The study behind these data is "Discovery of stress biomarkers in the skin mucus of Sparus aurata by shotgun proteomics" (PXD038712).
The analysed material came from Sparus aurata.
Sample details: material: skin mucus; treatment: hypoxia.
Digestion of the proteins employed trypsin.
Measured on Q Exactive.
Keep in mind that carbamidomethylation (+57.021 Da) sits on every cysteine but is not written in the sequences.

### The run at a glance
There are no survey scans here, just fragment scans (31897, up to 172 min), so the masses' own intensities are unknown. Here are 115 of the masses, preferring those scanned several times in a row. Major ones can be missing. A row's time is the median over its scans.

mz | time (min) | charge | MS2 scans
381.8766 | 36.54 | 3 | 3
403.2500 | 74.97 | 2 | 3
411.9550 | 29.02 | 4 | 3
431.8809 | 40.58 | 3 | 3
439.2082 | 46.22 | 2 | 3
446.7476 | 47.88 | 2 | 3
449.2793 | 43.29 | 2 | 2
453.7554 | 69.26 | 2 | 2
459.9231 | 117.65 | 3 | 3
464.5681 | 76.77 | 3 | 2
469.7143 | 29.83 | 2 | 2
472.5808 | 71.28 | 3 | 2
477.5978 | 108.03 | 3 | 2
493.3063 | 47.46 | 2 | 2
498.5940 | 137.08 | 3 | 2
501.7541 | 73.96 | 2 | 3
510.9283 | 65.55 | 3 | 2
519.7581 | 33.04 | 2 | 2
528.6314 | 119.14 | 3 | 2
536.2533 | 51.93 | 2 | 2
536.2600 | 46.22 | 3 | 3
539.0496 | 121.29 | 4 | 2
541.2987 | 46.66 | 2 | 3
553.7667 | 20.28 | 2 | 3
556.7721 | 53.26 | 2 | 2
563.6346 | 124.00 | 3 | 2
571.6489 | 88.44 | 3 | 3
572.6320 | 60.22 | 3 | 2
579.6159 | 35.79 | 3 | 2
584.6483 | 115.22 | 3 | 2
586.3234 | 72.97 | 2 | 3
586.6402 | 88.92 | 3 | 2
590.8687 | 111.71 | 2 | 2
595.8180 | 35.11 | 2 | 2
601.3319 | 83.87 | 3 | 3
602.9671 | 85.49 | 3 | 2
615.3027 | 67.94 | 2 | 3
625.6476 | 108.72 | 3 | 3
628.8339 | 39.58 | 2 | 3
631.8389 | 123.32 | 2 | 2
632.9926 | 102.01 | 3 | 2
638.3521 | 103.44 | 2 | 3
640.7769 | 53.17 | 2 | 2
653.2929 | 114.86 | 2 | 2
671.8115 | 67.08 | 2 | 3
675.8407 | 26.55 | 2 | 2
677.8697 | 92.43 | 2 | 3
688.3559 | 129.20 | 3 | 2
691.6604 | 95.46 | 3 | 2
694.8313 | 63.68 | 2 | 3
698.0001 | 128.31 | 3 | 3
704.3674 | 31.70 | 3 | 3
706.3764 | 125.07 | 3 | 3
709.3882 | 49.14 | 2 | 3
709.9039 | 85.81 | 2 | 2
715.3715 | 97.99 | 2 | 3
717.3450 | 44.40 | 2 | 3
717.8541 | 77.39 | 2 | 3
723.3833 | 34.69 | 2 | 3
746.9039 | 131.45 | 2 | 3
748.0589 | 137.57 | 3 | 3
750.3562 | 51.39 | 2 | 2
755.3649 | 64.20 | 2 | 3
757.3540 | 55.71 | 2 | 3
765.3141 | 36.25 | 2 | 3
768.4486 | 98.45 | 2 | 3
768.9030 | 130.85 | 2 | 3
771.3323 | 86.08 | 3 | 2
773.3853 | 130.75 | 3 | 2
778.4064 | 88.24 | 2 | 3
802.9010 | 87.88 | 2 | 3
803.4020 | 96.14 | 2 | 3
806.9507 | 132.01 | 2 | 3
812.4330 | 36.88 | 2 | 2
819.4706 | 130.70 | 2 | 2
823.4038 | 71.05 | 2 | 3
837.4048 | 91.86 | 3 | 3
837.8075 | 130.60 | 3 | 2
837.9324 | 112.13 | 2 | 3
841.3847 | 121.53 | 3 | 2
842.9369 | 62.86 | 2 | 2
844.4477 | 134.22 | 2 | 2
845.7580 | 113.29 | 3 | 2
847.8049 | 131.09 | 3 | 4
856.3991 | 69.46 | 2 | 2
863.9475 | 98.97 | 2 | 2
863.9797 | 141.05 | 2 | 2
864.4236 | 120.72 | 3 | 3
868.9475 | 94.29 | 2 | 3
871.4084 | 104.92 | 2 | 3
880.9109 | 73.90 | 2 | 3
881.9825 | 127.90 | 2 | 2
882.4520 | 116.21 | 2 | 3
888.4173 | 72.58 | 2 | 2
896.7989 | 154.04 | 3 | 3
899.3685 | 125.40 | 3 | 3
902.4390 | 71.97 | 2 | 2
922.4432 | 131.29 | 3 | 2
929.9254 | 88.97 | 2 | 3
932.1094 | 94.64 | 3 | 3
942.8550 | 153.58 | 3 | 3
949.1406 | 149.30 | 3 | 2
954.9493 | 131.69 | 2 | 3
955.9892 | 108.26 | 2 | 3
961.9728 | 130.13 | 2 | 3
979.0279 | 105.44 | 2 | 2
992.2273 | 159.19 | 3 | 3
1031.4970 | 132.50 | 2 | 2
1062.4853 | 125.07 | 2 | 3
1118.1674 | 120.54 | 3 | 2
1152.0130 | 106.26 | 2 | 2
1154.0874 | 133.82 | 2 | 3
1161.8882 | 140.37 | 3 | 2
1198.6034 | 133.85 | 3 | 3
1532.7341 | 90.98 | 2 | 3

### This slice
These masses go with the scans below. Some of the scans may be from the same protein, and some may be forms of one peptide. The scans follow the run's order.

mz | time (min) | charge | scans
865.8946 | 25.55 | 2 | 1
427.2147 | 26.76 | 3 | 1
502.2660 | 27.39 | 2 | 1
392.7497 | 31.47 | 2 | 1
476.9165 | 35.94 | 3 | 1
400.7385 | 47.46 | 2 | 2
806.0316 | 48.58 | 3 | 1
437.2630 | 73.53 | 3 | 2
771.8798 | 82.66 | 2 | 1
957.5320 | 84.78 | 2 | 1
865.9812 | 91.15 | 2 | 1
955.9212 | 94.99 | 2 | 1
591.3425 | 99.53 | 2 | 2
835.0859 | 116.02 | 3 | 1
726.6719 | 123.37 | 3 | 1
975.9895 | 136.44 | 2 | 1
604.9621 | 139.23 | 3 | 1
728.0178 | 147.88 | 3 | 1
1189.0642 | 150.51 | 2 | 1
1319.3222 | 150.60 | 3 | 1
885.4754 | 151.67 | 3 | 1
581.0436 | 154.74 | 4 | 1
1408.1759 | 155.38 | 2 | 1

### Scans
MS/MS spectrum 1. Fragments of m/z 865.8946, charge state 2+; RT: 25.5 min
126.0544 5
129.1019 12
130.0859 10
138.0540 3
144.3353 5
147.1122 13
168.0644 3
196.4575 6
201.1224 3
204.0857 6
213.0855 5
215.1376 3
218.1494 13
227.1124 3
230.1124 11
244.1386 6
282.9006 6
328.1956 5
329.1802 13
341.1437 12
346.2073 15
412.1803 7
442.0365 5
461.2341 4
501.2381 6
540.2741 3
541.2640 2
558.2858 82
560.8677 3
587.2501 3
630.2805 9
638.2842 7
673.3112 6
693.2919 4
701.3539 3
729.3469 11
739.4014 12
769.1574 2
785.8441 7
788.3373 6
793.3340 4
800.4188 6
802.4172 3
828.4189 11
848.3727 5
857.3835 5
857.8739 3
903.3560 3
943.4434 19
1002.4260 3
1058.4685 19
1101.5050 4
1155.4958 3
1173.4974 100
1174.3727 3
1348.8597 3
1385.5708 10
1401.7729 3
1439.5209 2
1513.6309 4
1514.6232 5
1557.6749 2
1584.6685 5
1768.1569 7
Interpreted peaks: y1 +K at 147.1122, y2 +A at 218.1494, y3 +Q at 346.2073, y4 +D at 461.2341, y5 +P at 558.2858, y6 +D at 673.3112, y7 +D at 788.3373, y8 +D at 903.3560, y9 +V at 1002.4260, y10 +V at 1101.5050, b2 +SR at 244.1386, b5 +GAE at 501.2381, b6 +E at 630.2805, b7 +V at 729.3469, b8 +V at 828.4189, b9 +D at 943.4434, b10 +D at 1058.4685, b11 +D at 1173.4974, b11++ at 587.2501, b13 +PD at 1385.5708, b13++ at 693.2919, b14 +Q at 1513.6309, b15 +A at 1584.6685, y1-H2O at 129.1019, y1-NH3 at 130.0859, y2-NH3 at 201.1224, y3-H2O at 328.1956, y3-NH3 at 329.1802, y5-H2O at 540.2741, y5-NH3 at 541.2640, b2-NH3 at 227.1124, b11-H2O at 1155.4958, a7 at 701.3539, a8 at 800.4188, parent-NH3++ at 857.3835, internal DP at 213.0855, internal PDQ at 341.1437, internal PDQA at 412.1803, b14 iso1 at 1514.6232
Leading candidate: SRGAEEVVDDDPDQAK
Probability: 99%
Could also be: none in contention

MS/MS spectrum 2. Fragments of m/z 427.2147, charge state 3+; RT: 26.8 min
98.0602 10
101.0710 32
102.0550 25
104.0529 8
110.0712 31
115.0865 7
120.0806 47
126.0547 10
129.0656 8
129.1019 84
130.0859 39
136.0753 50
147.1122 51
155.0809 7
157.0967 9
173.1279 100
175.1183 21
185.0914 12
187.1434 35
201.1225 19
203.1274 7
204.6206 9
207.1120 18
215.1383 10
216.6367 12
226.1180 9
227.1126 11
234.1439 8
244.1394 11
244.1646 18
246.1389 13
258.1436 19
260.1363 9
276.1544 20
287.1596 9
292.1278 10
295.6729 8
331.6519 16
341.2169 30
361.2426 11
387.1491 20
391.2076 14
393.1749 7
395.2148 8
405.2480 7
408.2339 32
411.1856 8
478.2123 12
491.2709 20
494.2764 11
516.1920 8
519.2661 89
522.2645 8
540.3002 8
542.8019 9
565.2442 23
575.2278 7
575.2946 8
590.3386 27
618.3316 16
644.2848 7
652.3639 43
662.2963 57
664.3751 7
Interpreted peaks: y1 +K at 147.1122, y2 +E at 276.1544, y4 +SD at 478.2123, y5 +S at 565.2442, y6 +P at 662.2963, y6++ at 331.6519, b2 +SR at 244.1394, b3 +F at 391.2076, b4 +Q at 519.2661, b4++ at 260.1363, b5 +V at 618.3316, y1-H2O at 129.1019, y1-NH3 at 130.0859, y2-H2O at 258.1436, y6-H2O at 644.2848, b2-NH3 at 227.1126, a4 at 491.2709, a5 at 590.3386, internal PSSD at 387.1491, internal PSSDE at 516.1920, Q immonium at 101.0710, E immonium at 102.0550, F immonium at 120.0806
Leading candidate: SRFQVPSSDEK
Probability: 99%
Could also be: none in contention

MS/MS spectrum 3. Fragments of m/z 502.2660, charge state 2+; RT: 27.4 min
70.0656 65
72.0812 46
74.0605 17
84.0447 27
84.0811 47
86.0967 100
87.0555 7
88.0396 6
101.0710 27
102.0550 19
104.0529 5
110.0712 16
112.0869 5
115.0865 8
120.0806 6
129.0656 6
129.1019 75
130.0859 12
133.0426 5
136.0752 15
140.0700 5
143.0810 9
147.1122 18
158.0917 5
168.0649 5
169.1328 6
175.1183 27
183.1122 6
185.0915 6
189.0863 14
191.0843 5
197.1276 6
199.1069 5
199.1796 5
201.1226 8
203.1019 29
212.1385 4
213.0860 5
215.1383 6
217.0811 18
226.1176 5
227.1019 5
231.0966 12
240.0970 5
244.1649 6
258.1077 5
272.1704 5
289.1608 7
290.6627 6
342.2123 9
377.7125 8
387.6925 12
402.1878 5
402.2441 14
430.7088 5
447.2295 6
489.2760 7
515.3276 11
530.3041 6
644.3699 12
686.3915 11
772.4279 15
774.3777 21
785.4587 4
Interpreted peaks: y1 +R at 175.1183, y2 +N at 289.1608, y3 +L at 402.2441, y4 +I at 515.3276, y5 +E at 644.3699, y6 +Q at 772.4279, b2 +TE at 231.0966, y1-NH3 at 158.0917, y6-H2O++ at 377.7125, b2-H2O at 213.0860, a1 at 74.0605, a2 at 203.1019, E-H2O immonium at 84.0447, L/I immonium at 86.0967, N immonium at 87.0555, Q immonium at 101.0710, E immonium at 102.0550, R-NH3 immonium at 112.0869
Leading candidate: TEQEILNR via the M+1 peak
Probability: 99%
Could also be: none in contention

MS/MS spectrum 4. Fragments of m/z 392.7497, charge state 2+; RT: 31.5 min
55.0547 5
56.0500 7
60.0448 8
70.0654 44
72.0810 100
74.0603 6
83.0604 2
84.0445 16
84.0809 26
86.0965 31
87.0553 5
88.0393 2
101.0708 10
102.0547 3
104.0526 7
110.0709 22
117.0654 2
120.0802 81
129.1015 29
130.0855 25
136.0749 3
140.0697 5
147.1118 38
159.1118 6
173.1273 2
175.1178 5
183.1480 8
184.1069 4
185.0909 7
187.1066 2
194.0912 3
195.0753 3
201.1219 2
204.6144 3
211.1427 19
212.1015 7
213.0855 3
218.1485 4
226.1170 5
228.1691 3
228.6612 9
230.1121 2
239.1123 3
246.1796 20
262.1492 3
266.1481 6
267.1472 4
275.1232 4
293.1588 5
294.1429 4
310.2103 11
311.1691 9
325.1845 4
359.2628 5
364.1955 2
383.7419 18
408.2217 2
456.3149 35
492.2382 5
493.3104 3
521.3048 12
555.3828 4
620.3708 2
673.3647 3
Interpreted peaks: y1 +K at 147.1118, y2 +V at 246.1796, y3 +L at 359.2628, y4 +P at 456.3149, y4++ at 228.6612, y5 +V at 555.3828, b2 +QT at 230.1121, y1-H2O at 129.1015, y1-NH3 at 130.0855, y2-H2O at 228.1691, b2-H2O at 212.1015, b2-NH3 at 213.0855, b3-H2O at 311.1691, b4-H2O at 408.2217, b5-H2O at 521.3048, b6-H2O at 620.3708, a1 at 101.0708, parent-H2O++ at 383.7419, internal TV-CO at 173.1273, internal PL-CO at 183.1480, internal TV at 201.1219, internal PL at 211.1427, internal VPL at 310.2103, P immonium at 70.0654, V immonium at 72.0810, T immonium at 74.0603, Q-NH3 immonium at 84.0445, K-NH3 immonium at 84.0809, L/I immonium at 86.0965
Leading candidate: QTVPLVK
Probability: 99%
Could also be: none in contention

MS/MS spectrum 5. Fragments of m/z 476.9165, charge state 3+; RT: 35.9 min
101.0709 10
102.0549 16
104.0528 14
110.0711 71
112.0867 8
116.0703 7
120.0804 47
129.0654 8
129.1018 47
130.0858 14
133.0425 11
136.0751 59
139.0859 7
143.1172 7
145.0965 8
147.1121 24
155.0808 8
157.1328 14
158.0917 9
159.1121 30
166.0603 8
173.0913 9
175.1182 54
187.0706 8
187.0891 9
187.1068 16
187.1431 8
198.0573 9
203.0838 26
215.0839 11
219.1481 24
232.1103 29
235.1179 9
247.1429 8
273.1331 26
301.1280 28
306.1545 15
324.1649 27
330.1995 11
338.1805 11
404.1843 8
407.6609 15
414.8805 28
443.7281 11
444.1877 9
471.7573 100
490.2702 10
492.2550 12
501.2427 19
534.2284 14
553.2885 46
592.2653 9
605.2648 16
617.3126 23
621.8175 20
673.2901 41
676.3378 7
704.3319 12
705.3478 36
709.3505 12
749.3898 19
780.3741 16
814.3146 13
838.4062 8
Interpreted peaks: y1 +R at 175.1182, y6++ at 330.1995, y9++ +PGE at 471.7573, y10++ +Y at 553.2885, y11++ +H at 621.8175, y11+++ at 414.8805, b2 +SV at 187.1068, b3 +H at 324.1649, y1-NH3 at 158.0917, b3-H2O at 306.1545, a2 at 159.1121, E immonium at 102.0549, H immonium at 110.0711, R-NH3 immonium at 112.0867, Y immonium at 136.0751
Leading candidate: SVHYPGEAVGTRR
Probability: 90%
Could also be: none in contention

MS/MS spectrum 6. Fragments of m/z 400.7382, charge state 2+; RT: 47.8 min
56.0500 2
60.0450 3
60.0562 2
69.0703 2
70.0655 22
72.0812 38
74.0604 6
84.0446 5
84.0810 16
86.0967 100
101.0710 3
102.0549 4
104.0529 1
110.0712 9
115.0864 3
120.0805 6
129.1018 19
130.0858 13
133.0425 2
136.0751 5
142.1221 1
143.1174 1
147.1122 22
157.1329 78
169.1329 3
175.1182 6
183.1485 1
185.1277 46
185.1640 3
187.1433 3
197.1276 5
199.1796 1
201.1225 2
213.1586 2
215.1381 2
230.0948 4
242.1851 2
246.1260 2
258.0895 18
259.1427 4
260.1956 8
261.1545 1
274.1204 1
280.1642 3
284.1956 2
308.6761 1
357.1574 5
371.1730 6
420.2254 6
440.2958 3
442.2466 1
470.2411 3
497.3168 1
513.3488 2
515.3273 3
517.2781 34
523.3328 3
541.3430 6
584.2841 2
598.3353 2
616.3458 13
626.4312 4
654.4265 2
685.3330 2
Interpreted peaks: y1 +K at 147.1122, y2 +I at 260.1956, y3 +C at 420.2254, y4 +P at 517.2781, y4++ at 259.1427, y5 +V at 616.3458, y5++ at 308.6761, b2 +AI at 185.1277, b3 +V at 284.1956, y1-H2O at 129.1018, y1-NH3 at 130.0858, y2-H2O at 242.1851, a2 at 157.1329, internal VP-CO at 169.1329, internal IV-CO at 185.1640, internal VP at 197.1276, internal IV at 213.1586, internal PC-CO at 230.0948, internal CI-CO at 246.1260, internal PC at 258.0895, internal CI at 274.1204, internal VPC at 357.1574, internal PCI at 371.1730, internal IVPC at 470.2411, P immonium at 70.0655, V immonium at 72.0812, K-NH3 immonium at 84.0810, L/I immonium at 86.0967, C(cam) immonium at 133.0425
Leading candidate: AIVPCIK
Probability: 99%
Could also be: none in contention

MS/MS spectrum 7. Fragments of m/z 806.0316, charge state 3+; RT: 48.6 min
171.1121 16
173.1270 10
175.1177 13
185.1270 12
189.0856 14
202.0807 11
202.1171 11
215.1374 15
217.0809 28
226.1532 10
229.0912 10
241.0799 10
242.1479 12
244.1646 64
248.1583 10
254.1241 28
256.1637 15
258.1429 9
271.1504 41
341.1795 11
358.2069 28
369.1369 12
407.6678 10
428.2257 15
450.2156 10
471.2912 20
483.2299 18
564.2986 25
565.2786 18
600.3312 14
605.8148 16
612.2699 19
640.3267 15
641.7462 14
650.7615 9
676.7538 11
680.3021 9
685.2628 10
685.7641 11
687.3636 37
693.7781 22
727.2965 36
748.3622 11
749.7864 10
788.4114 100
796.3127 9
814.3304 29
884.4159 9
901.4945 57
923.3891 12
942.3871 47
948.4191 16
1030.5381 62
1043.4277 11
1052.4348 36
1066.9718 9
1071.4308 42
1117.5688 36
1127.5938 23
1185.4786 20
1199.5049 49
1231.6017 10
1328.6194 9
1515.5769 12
Interpreted peaks: y2 +PK at 244.1646, y3 +N at 358.2069, y4 +L at 471.2912, y5 +E at 600.3312, y6 +S at 687.3636, y7 +T at 788.4114, y8 +I at 901.4945, y9 +E at 1030.5381, y10 +S at 1117.5688, y11 +N at 1231.6017, b2 +NR at 271.1504, b4 +PD at 483.2299, b5 +E at 612.2699, b6 +D at 727.2965, b7 +S at 814.3304, b7++ at 407.6678, b8 +Q at 942.3871, b9 +E at 1071.4308, b10 +N at 1185.4786, b12++ +NS at 693.7781, b13 +E at 1515.5769, y2-H2O at 226.1532, y3-NH3 at 341.1795, y12-NH3 at 1328.6194, b2-NH3 at 254.1241, b7-H2O at 796.3127, b11-NH3++ at 641.7462, b12-NH3++ at 685.2628, b13-NH3++ at 749.7864, a9 at 1043.4277, internal TS at 189.0856, internal NS at 202.0807, internal IT at 215.1374, internal SE at 217.0809, internal NN at 229.0912, b12-NH3++ iso1 at 685.7641
Leading candidate: NRPDEDSQENNSEITSELNPK
Probability: 99%
Could also be: none in contention

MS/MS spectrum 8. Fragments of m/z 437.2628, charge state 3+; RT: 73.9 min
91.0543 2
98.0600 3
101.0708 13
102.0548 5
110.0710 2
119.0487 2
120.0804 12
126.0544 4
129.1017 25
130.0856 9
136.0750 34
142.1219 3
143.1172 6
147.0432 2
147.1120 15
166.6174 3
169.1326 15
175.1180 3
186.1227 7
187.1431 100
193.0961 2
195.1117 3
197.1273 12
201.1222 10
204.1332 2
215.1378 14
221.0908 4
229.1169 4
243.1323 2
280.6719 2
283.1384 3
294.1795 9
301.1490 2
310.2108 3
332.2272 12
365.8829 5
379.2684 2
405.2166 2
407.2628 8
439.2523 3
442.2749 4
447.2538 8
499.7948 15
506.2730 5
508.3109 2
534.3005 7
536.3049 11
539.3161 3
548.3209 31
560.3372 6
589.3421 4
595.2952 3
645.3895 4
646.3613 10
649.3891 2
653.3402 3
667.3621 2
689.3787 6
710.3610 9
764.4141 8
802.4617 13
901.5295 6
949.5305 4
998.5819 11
Interpreted peaks: y1 +K at 147.1120, y3 +GK at 332.2272, y3++ at 166.6174, y4 +D at 447.2538, y5 +L at 560.3372, y5++ at 280.6719, y6 +E at 689.3787, y7 +L at 802.4617, y8 +V at 901.5295, y9 +P at 998.5819, y9++ at 499.7948, y10++ +P at 548.3209, y10+++ at 365.8829, b2 +TL at 215.1378, b5 +PPV at 508.3109, y1-H2O at 129.1017, y1-NH3 at 130.0856, y10-H2O++ at 539.3161, b2-H2O at 197.1273, b3-H2O at 294.1795, a2 at 187.1431, internal GK at 186.1227, internal PP at 195.1117, internal LD-CO at 201.1222, internal LD at 229.1169, internal LE at 243.1323, internal DGK at 301.1490, internal PVL at 310.2108, internal LPPV at 407.2628, internal PVLE at 439.2523, internal PPVLE at 536.3049, internal PPVLEL at 649.3891, internal PVLELD at 667.3621, E immonium at 102.0548
Leading candidate: TLPPVLELDGKK
Probability: 99%
Could also be: none in contention

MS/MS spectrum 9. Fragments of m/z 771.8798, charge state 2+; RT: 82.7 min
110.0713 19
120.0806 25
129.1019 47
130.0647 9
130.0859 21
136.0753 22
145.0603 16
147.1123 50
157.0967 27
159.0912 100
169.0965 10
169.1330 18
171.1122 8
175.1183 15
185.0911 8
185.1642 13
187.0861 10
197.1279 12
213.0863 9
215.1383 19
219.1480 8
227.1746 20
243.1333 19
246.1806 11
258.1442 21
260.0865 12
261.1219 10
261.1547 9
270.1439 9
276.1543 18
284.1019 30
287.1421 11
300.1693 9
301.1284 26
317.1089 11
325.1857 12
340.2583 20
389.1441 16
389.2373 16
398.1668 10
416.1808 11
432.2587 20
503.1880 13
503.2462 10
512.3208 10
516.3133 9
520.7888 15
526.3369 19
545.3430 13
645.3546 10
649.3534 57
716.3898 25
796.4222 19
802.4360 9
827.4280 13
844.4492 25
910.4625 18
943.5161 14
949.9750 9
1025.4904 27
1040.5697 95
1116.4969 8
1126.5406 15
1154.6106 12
Interpreted peaks: y1 +K at 147.1123, y4 +QQL at 516.3133, y5 +E at 645.3546, y6 +A at 716.3898, y7 +Q at 844.4492, y8 +V at 943.5161, y9 +P at 1040.5697, y9++ at 520.7888, y10 +N at 1154.6106, b3 +SDW at 389.1441, b4 +N at 503.1880, y1-H2O at 129.1019, y1-NH3 at 130.0859, y7-NH3 at 827.4280, internal PVQ at 325.1857, W immonium at 159.0912
Leading candidate: SDWNPVQAEQQLK
Probability: 99%
Could also be: none in contention

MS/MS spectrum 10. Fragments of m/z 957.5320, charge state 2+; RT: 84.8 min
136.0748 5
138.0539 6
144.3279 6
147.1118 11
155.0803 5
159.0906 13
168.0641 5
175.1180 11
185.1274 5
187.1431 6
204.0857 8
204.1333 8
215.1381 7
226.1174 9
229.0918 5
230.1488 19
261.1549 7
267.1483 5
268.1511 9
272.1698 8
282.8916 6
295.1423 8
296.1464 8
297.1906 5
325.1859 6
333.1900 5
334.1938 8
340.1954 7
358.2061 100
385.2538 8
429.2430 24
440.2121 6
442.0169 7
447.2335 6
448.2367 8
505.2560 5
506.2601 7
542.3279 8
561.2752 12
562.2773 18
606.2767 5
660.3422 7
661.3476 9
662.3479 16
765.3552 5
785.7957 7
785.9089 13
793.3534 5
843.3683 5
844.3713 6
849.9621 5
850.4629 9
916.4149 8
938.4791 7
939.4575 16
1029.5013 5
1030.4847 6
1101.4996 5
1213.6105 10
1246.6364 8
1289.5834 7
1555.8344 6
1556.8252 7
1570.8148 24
Interpreted peaks: y1 +K at 147.1118, y2 +G at 204.1333, y3 +G at 261.1549, y4 +P at 358.2061, y5 +A at 429.2430, y6 +L at 542.3279, y12 at 1246.6364, y16 at 1570.8148, y16++ at 785.9089, y17++ +K at 849.9621, b2 +IT at 215.1381, b15 at 1555.8344, y4-H2O at 340.1954, a2 at 187.1431, internal PGA at 226.1174, internal PGAV at 325.1859, internal PGAVD at 440.2121, y17++ iso1 at 850.4629, b15 iso1 at 1556.8252
Leading candidate: ITKPGAVDFSNQLLAPGGK via the M+1 peak
Probability: 99%
Could also be: none in contention

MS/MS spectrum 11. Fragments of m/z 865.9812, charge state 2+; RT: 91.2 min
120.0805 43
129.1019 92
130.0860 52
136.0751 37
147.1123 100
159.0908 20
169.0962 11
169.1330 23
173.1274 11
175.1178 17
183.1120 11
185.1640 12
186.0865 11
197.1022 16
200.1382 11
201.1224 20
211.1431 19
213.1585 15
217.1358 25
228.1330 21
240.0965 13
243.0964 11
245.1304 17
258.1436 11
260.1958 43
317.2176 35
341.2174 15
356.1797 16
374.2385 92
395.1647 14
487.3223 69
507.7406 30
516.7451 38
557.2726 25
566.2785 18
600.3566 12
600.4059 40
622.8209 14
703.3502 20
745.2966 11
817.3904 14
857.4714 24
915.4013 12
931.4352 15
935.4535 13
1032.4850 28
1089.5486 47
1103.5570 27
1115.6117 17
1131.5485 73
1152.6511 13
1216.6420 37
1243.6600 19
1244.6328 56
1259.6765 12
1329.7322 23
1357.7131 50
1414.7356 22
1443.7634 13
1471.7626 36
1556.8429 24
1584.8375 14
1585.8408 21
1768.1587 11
Interpreted peaks: y1 +K at 147.1123, y2 +L at 260.1958, y3 +G at 317.2176, y4 +G at 374.2385, y5 +L at 487.3223, y6 +I at 600.4059, b6 at 703.3502, b7 +N at 817.3904, b8 +N at 931.4352, b9 +T at 1032.4850, b9++ at 516.7451, b10 +V at 1131.5485, b10++ at 566.2785, b11 +I at 1244.6328, b11++ at 622.8209, b12 +L at 1357.7131, b13 +G at 1414.7356, b14 +G at 1471.7626, b15 +L at 1584.8375, y1-H2O at 129.1019, y1-NH3 at 130.0860, b2-NH3 at 197.1022, b9-H2O++ at 507.7406, a10 at 1103.5570, a11 at 1216.6420, a14 at 1443.7634, a15 at 1556.8429, parent-NH3++ at 857.4714, internal TV-CO at 173.1274, internal TV-H2O at 183.1120, internal VI-CO at 185.1640, internal TV at 201.1224, internal VI at 213.1585, internal LGG at 228.1330, internal ILGG at 341.2174, F immonium at 120.0805, b15 iso1 at 1585.8408
Leading candidate: GRVNFENNTVILGGLK
Probability: 99%
Could also be: none in contention

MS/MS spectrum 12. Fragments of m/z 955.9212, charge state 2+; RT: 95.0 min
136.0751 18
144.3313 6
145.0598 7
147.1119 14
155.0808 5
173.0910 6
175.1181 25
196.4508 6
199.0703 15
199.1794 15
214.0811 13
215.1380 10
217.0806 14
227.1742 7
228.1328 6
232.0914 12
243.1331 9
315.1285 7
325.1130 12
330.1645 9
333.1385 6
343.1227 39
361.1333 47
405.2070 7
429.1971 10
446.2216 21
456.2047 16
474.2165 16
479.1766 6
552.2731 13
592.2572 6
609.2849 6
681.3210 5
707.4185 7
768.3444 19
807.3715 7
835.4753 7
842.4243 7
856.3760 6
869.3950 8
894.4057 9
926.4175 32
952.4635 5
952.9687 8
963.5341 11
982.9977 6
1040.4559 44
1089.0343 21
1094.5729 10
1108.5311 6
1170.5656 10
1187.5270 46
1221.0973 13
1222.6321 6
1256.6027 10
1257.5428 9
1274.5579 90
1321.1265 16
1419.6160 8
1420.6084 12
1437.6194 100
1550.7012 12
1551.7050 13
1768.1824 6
Interpreted peaks: y1 +R at 175.1181, y3 +TE at 405.2070, y4 +F at 552.2731, y5 +E at 681.3210, y6 +S at 768.3444, y7 +T at 869.3950, y8 +G at 926.4175, y9 +N at 1040.4559, y10 +F at 1187.5270, y11 +S at 1274.5579, y12 +Y at 1437.6194, y13 +I at 1550.7012, b2 +SG at 145.0598, b3 +S at 232.0914, b4 +E at 361.1333, b5 +I at 474.2165, y12-H2O at 1419.6160, b3-H2O at 214.0811, b4-H2O at 343.1227, b5-H2O at 456.2047, a4 at 333.1385, a5 at 446.2216, internal SE-H2O at 199.0703, internal EI-CO at 215.1380, internal SE at 217.0806, internal EI at 243.1331, internal SEI at 330.1645, Y immonium at 136.0751, y12-H2O iso1 at 1420.6084, y13 iso1 at 1551.7050
Leading candidate: SGSEIYSFNGTSEFTER
Probability: 99%
Could also be: none in contention

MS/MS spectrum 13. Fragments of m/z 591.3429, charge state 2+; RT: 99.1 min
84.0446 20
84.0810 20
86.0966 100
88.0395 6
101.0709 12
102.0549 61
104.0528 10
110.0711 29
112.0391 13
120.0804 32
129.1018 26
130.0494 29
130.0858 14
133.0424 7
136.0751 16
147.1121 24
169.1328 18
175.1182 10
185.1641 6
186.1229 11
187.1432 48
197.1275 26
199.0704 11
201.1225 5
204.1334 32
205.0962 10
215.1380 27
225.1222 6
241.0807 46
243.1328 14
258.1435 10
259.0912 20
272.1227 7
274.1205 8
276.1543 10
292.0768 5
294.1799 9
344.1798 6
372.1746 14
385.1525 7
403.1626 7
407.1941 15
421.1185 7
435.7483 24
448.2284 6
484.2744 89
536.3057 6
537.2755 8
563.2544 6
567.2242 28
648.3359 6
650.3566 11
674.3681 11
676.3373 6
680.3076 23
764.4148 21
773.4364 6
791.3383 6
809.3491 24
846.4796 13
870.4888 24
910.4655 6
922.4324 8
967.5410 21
Relative to scan 8, the neutral mass is about 128.10 Da lighter. Shared peaks include scan 8's b2 and y1. Shifted by that mass, divided by the ion's charge: scan 8's y3 to 204.1334 (y2 here), y7 to 674.3681 (y6 here), y8 to 773.4364 (y7 here), y9 to 870.4888 (y8 here), y9++ to 435.7483 (y8++ here).
Interpreted peaks: y1 +K at 147.1121, y2 +G at 204.1334, y6 at 674.3681, y7 +V at 773.4364, y8 +P at 870.4888, y8++ at 435.7483, y9 +P at 967.5410, y9++ at 484.2744, b2 +TL at 215.1380, y1-H2O at 129.1018, y1-NH3 at 130.0858, y2-H2O at 186.1229, b2-H2O at 197.1275, b3-H2O at 294.1799, a2 at 187.1432, internal PPVLE at 536.3057, E-H2O immonium at 84.0446, K-NH3 immonium at 84.0810, L/I immonium at 86.0966, D immonium at 88.0395, E immonium at 102.0549
Leading candidate: TLPPVLELDGK
Probability: 99%
Could also be: none in contention

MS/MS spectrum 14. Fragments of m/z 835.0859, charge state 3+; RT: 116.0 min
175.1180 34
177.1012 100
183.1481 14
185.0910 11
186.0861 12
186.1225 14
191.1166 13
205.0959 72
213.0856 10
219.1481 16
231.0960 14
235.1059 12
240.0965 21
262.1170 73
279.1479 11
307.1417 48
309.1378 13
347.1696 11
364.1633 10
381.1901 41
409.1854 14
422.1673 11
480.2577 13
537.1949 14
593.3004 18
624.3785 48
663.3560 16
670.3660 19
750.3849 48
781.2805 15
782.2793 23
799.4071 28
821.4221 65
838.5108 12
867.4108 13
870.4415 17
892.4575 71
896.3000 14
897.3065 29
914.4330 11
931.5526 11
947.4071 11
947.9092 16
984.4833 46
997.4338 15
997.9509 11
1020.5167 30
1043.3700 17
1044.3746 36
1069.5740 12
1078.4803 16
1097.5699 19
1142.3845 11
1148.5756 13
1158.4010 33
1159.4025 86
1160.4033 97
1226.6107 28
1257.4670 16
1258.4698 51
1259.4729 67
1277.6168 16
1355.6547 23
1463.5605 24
Interpreted peaks: y1 +R at 175.1180, y5 at 663.3560, y6 +S at 750.3849, y7 +A at 821.4221, y8 +A at 892.4575, y9 +Q at 1020.5167, y10 +Q at 1148.5756, y11 +E at 1277.6168, b5 at 670.3660, b6 +E at 799.4071, b7 +A at 870.4415, b8 +N at 984.4833, b9 +L at 1097.5699, b10 +E at 1226.6107, b11 +E at 1355.6547, a9 at 1069.5740
Leading candidate: IRDWVEANLEEQQAASNQFVR
Probability: 99%
Could also be: none in contention

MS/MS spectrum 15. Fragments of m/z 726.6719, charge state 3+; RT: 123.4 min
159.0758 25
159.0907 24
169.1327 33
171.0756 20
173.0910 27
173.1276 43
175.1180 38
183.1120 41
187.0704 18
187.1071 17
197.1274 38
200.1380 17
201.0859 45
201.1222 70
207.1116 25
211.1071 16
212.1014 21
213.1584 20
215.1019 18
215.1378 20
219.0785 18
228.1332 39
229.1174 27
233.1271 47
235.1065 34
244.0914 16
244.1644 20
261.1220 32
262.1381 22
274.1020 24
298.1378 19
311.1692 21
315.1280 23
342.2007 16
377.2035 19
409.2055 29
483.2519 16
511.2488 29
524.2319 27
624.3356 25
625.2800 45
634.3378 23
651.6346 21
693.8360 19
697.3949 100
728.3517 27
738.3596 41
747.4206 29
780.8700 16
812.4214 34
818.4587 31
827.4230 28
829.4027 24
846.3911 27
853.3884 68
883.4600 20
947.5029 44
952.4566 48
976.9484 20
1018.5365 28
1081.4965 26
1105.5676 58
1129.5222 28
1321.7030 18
Interpreted peaks: y2 +DK at 262.1381, y3 +F at 409.2055, y4 +D at 524.2319, y5 +T at 625.2800, y6 +L at 738.3596, y7 +D at 853.3884, y8 +V at 952.4566, y9 +E at 1081.4965, b2 +AE at 201.0859, b3 +N at 315.1280, b5 +PV at 511.2488, b6 +I at 624.3356, a2 at 173.0910, a5 at 483.2519, internal SAD at 274.1020, internal NPV at 311.1692
Leading candidate: AENPVISADAEEVDLTDFDK
Probability: 99%
Could also be: none in contention

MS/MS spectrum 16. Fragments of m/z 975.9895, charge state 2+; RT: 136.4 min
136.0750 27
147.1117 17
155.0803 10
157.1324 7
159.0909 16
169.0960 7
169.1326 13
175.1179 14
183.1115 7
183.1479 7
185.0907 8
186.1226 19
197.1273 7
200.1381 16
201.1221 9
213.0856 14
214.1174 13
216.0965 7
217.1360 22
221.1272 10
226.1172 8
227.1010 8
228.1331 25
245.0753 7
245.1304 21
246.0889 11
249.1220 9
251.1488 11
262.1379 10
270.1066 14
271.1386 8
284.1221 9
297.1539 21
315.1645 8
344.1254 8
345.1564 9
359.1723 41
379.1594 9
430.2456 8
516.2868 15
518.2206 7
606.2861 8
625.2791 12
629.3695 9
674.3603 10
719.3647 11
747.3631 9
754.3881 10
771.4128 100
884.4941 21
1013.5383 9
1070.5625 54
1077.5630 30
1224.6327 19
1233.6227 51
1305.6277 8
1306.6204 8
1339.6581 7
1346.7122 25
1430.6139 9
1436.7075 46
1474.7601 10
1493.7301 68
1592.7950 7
Interpreted peaks: y1 +R at 175.1179, y5 at 516.2868, y6 +L at 629.3695, y10 at 1077.5630, y11 +F at 1224.6327, y12 +D at 1339.6581, y13 +P at 1436.7075, y14 +G at 1493.7301, y14++ at 747.3631, y15 +V at 1592.7950, b2 +LM at 245.1304, b3 +N at 359.1723, a2 at 217.1360, internal GPD at 270.1066, internal NVG at 271.1386, internal MNV at 345.1564, Y immonium at 136.0750
Leading candidate: LMNVGPDFTPSYLGNLGR
Probability: 99%
Could also be: none in contention

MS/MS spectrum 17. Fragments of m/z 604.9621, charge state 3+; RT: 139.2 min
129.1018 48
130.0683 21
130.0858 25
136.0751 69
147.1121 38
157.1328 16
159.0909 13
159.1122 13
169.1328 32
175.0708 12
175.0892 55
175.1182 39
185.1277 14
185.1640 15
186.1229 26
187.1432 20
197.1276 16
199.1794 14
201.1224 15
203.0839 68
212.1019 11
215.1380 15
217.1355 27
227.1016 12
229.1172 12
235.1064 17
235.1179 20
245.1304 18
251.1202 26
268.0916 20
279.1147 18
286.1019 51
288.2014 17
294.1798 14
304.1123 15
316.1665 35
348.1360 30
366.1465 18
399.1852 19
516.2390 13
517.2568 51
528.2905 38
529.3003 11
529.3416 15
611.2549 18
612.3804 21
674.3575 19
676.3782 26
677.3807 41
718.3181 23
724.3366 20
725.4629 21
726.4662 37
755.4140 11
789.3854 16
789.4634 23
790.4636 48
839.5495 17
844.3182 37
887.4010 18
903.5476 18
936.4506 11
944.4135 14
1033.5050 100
Interpreted peaks: y1 +K at 147.1121, y5 at 674.3575, y6 +D at 789.3854, y7 +F at 936.4506, y8 +P at 1033.5050, y8++ at 517.2568, b2 +MA at 203.0839, b3 +I at 316.1665, y1-H2O at 129.1018, y1-NH3 at 130.0858, a2 at 175.0892, internal MFS-H2O at 348.1360, internal MFS at 366.1465, internal PFDHN at 611.2549, internal PFDHNL at 724.3366, Y immonium at 136.0751
Leading candidate: MAIMFSVPFDHNLYK
Probability: 90%
Could also be: none in contention

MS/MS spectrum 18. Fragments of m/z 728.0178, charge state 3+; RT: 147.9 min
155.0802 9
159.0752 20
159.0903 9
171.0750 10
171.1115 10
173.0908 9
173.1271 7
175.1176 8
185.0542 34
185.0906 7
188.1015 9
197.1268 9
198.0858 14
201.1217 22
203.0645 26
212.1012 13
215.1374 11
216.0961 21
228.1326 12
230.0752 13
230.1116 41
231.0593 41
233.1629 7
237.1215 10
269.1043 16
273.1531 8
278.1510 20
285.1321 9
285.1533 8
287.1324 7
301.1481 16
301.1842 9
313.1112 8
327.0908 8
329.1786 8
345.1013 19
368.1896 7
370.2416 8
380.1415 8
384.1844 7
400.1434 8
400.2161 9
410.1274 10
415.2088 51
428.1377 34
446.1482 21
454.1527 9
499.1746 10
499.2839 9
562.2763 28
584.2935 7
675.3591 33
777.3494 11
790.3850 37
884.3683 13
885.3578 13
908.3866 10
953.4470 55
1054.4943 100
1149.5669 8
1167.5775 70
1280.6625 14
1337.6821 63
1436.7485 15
Interpreted peaks: y2 +MK at 278.1510, y3 +H at 415.2088, y4 +F at 562.2763, y5 +L at 675.3591, y6 +D at 790.3850, y7 +Y at 953.4470, y8 +T at 1054.4943, y9 +L at 1167.5775, y9++ at 584.2935, y10 +L at 1280.6625, y11 +G at 1337.6821, y12 +V at 1436.7485, b2 +DD at 231.0593, b3 +N at 345.1013, b4 +T at 446.1482, y9-H2O at 1149.5669, b3-H2O at 327.0908, b4-H2O at 428.1377, b5-H2O at 499.1746, b10-H2O at 884.3683, b10-NH3 at 885.3578, a2 at 203.0645, internal TA-H2O at 155.0802, internal TG at 159.0752, internal AV at 171.1115, internal TA at 173.0908, internal NT-CO at 188.1015, internal LT-H2O at 197.1268, internal NT-H2O at 198.0858, internal ATG-H2O at 212.1012, internal LT at 215.1374, internal NT at 216.0961, internal GAV at 228.1326, internal DN at 230.0752, internal ATG at 230.1116, internal HM at 269.1043, internal FH at 285.1321, internal GAVG at 285.1533, internal NTA at 287.1324, internal ATGA at 301.1481, internal TGAV at 329.1786, internal TYD at 380.1415
Leading candidate: DDNTATGAVGLLTYDLFHMK
Probability: 99%
Could also be: none in contention

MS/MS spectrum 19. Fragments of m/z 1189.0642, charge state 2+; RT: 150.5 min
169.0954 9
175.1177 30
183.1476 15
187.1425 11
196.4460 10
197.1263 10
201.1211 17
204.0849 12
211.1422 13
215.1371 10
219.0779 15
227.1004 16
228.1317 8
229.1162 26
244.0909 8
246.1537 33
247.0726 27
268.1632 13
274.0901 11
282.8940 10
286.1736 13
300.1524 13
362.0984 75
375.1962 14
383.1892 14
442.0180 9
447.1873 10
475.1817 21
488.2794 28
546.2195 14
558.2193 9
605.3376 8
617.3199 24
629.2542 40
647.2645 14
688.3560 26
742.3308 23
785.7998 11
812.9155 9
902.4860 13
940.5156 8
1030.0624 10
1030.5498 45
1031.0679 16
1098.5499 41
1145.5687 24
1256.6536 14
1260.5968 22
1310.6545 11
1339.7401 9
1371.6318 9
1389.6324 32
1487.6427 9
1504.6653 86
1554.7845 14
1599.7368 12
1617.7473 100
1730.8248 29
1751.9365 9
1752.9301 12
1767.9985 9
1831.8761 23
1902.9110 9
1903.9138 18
Interpreted peaks: y1 +R at 175.1177, y2 +A at 246.1537, y3 +E at 375.1962, y4 +L at 488.2794, y5 +E at 617.3199, y6 +A at 688.3560, y8 +TL at 902.4860, y9 +Q at 1030.5498, y10 +D at 1145.5687, y11 +D at 1260.5968, y12 +E at 1389.6324, y13 +D at 1504.6653, y14 +L at 1617.7473, y15 +I at 1730.8248, y16 +T at 1831.8761, y17 +A at 1902.9110, b2 +DM at 247.0726, b3 +D at 362.0984, b4 +L at 475.1817, b5 +A at 546.2195, b6 +T at 647.2645, y12-H2O at 1371.6318, y13-NH3 at 1487.6427, y14-H2O at 1599.7368, b6-H2O at 629.2542, b7-H2O at 742.3308, a2 at 219.0779, a4 at 447.1873, internal TI-CO at 187.1425, internal TI-H2O at 197.1263, internal DL-CO at 201.1211, internal TI at 215.1371, internal DL at 229.1162, internal DQ at 244.0909, internal LAT-H2O at 268.1632, internal LAT at 286.1736, internal DLA at 300.1524, y17 iso1 at 1903.9138
Leading candidate: DMDLATILDEDDQTLAELEAR
Probability: 90%
Could also be: none in contention

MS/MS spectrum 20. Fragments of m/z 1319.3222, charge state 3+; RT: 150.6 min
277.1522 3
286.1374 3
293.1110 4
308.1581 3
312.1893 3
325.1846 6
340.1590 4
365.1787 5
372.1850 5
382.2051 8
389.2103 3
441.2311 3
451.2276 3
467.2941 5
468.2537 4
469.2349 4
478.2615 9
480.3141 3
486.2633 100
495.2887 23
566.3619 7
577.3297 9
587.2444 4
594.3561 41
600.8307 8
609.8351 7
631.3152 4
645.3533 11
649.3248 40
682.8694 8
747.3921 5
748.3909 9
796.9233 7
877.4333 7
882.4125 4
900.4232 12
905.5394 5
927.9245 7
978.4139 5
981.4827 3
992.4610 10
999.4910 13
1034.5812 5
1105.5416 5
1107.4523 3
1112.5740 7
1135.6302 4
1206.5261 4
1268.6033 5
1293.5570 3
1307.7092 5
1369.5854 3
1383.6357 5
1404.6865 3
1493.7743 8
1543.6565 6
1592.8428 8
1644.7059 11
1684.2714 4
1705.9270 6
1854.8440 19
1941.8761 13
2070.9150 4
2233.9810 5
Interpreted peaks: no assignments
Leading candidate: unassigned

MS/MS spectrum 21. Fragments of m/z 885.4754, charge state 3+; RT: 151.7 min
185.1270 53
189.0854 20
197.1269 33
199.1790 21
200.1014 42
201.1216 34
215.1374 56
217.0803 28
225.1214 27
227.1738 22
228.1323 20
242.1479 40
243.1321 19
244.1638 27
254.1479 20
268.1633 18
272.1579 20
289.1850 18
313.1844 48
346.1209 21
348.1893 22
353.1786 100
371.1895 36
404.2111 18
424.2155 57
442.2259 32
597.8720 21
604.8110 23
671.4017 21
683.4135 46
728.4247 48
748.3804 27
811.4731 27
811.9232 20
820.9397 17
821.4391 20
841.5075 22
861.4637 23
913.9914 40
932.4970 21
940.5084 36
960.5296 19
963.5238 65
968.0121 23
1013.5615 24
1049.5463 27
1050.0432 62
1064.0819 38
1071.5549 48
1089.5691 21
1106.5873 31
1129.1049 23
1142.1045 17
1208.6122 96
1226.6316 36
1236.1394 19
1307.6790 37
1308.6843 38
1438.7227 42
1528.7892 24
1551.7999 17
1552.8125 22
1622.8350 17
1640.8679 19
Interpreted peaks: y6 at 683.4135, y7 +Q at 811.4731, y8 +E at 940.5084, y9 +M at 1071.5549, y10 +H at 1208.6122, y10++ at 604.8110, y11 +V at 1307.6790, y12 +M at 1438.7227, y13 +L at 1551.7999, y14 +A at 1622.8350, y14++ at 811.9232, y16++ +LQ at 932.4970, y17++ +A at 968.0121, y18++ +Y at 1049.5463, b2 +EL at 243.1321, b3 +Q at 371.1895, b4 +A at 442.2259, b2-H2O at 225.1214, b3-H2O at 353.1786, b4-H2O at 424.2155, a2 at 215.1374, internal LQA at 313.1844, internal ALY at 348.1893, y18++ iso1 at 1050.0432, y11 iso1 at 1308.6843, y13 iso1 at 1552.8125
Leading candidate: ELQALYALQALMVHMEQPANLLR via the M+2 peak
Probability: 99%
Could also be: none in contention

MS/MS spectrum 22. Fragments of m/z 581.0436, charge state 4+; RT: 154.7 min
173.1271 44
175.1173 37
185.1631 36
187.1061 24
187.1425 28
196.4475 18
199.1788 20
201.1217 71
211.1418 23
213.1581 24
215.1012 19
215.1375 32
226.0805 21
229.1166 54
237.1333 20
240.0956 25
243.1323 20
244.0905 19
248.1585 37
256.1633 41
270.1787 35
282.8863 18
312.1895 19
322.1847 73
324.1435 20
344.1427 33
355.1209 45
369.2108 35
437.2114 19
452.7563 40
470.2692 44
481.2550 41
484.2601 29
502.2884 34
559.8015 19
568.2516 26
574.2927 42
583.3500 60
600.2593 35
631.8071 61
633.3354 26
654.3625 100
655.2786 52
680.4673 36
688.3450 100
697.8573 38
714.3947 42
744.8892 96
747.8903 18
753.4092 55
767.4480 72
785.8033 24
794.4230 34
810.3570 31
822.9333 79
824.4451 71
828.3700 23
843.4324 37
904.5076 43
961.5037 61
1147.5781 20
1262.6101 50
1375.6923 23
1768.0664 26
Interpreted peaks: y1 +R at 175.1173, y4 +AHT at 484.2601, y6 +GI at 654.3625, y7 +L at 767.4480, y8 +H at 904.5076, y8++ at 452.7563, y9++ +V at 502.2884, y10++ +D at 559.8015, y11++ +F at 633.3354, y12++ +E at 697.8573, b5 at 600.2593, b7 +LD at 828.3700, b2-NH3 at 240.0956, b3-NH3 at 355.1209, b7-H2O at 810.3570, internal IAH at 322.1847, internal DLD at 344.1427
Leading candidate: QQDLDLDVEFDVHLGIAHTR
Probability: 99%
Could also be: none in contention

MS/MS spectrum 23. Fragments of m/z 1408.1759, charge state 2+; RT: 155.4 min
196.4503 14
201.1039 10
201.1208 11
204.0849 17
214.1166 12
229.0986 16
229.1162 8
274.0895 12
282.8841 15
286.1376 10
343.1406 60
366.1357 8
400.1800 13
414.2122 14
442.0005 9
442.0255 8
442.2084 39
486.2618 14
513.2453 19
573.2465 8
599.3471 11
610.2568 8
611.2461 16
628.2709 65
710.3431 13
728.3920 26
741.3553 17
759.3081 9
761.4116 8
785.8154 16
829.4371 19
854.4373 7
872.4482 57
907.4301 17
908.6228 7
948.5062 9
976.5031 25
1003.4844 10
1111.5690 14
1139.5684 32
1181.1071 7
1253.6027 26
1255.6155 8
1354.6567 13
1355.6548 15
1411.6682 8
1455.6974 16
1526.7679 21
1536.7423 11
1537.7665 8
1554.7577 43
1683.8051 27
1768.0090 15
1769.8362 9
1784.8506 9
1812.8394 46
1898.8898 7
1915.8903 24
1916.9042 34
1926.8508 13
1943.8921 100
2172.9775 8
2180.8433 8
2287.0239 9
Interpreted peaks: y8 at 872.4482, y9 +M at 1003.4844, b4 at 486.2618, b5 +I at 599.3471, b6 +E at 728.3920, b7 +T at 829.4371, b8 +F at 976.5031, b9 +Y at 1139.5684, b10 +N at 1253.6027, b11 +T at 1354.6567, b12 +T at 1455.6974, b13 +V at 1554.7577, b14 +E at 1683.8051, b15 +E at 1812.8394, b16 +M at 1943.8921, y8-H2O at 854.4373, b13-H2O at 1536.7423, b13-NH3 at 1537.7665, b16-NH3 at 1926.8508, a8 at 948.5062, a9 at 1111.5690, a13 at 1526.7679, a15 at 1784.8506, a16 at 1915.8903, internal MP-CO at 201.1039, internal TV at 201.1208, internal NV at 214.1166, internal MP at 229.0986, internal DI at 229.1162, internal VAD at 286.1376, internal PMN at 343.1406, internal NVAD at 400.1800, internal PMNV at 442.2084, internal PMNVA at 513.2453, internal PMNVAD at 628.2709, b11 iso1 at 1355.6548, a16 iso1 at 1916.9042
Leading candidate: TLRDIETFYNTTVEEMPMNVADLL
Probability: 99%
Could also be: none in contention

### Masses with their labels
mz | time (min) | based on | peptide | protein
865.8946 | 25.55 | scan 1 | SRGAEEVVDDDPDQAK | EIF4G1
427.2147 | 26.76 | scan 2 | SRFQVPSSDEK | rpz4
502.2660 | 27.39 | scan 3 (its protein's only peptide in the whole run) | TEQEILNR via the M+1 peak | Bloodthirsty-related gene family, member 30 (A0A671W3B4) (rests on one peptide)
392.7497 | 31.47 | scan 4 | QTVPLVK | AK2
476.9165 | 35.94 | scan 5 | SVHYPGEAVGTRR | GFPT1
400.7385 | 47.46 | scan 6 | AIVPCIK | RNA helicase (A0A671XKQ0)
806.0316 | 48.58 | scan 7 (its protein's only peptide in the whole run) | NRPDEDSQENNSEITSELNPK | apold1b (rests on one peptide)
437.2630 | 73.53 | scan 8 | TLPPVLELDGKK | CAP1
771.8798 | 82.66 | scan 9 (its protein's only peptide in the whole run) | SDWNPVQAEQQLK | tnk1 (rests on one peptide)
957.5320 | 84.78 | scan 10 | ITKPGAVDFSNQLLAPGGK via the M+1 peak | EIF4G1
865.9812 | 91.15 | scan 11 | GRVNFENNTVILGGLK | GFPT1
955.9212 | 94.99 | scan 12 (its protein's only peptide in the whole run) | SGSEIYSFNGTSEFTER | Bloodthirsty-related gene family, member 30 (A0A671W3B4) (rests on one peptide)
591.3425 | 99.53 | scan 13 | TLPPVLELDGK | CAP1
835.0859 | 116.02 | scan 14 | IRDWVEANLEEQQAASNQFVR | EIF4G1
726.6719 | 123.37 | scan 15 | AENPVISADAEEVDLTDFDK | DNAJA2
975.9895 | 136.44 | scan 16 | LMNVGPDFTPSYLGNLGR | EIF4G1
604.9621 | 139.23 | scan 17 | MAIMFSVPFDHNLYK | Bryoporin-like (A0A671XS76)
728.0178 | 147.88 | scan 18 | DDNTATGAVGLLTYDLFHMK | Bryoporin-like (A0A671XS76)
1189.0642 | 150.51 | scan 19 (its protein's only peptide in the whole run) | DMDLATILDEDDQTLAELEAR | C-type lectin domain-containing protein (A0A671Z2C5) (rests on one peptide)
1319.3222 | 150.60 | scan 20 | unassigned | -
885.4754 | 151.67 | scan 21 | ELQALYALQALMVHMEQPANLLR via the M+2 peak | EIF4G1
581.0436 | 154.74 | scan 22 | QQDLDLDVEFDVHLGIAHTR | GFPT1
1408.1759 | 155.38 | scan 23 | TLRDIETFYNTTVEEMPMNVADLL | RNA helicase (A0A671XKQ0)

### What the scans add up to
- Scans 1, 10, 14, 16 and 21: 5 peptides of Eukaryotic translation initiation factor 4 gamma, 1a (EIF4G1, A0A671UT41). These scans cover residues 795-812, 869-884, 1219-1237, 1652-1672 and 1713-1735 of its 1791 residues.
- Scans 3 and 12: 2 peptides of Bloodthirsty-related gene family, member 30 (LOC115575804, A0A671W3B4). These scans cover residues 231-238 and 581-597 of its 621 residues.
- Scans 5, 11 and 22: 3 peptides of glutamine--fructose-6-phosphate transaminase (isomerizing) (GFPT1, A0A671UJ77). These scans cover residues 76-95, 191-203 and 343-358 of its 682 residues.
- Scans 6 and 23: 2 peptides of RNA helicase (LOC115589498, A0A671XKQ0). These scans cover residues 60-66 and 381-404 of its 404 residues.
- Scans 8 and 13: 2 peptides of Adenylyl cyclase-associated protein (CAP1, A0A671U7N5). These scans cover residues 319-330 of its 477 residues.
- Scans 17 and 18: 2 peptides of Bryoporin-like (LOC115574957, A0A671XS76). These scans cover residues 64-83 and 91-105 of its 177 residues.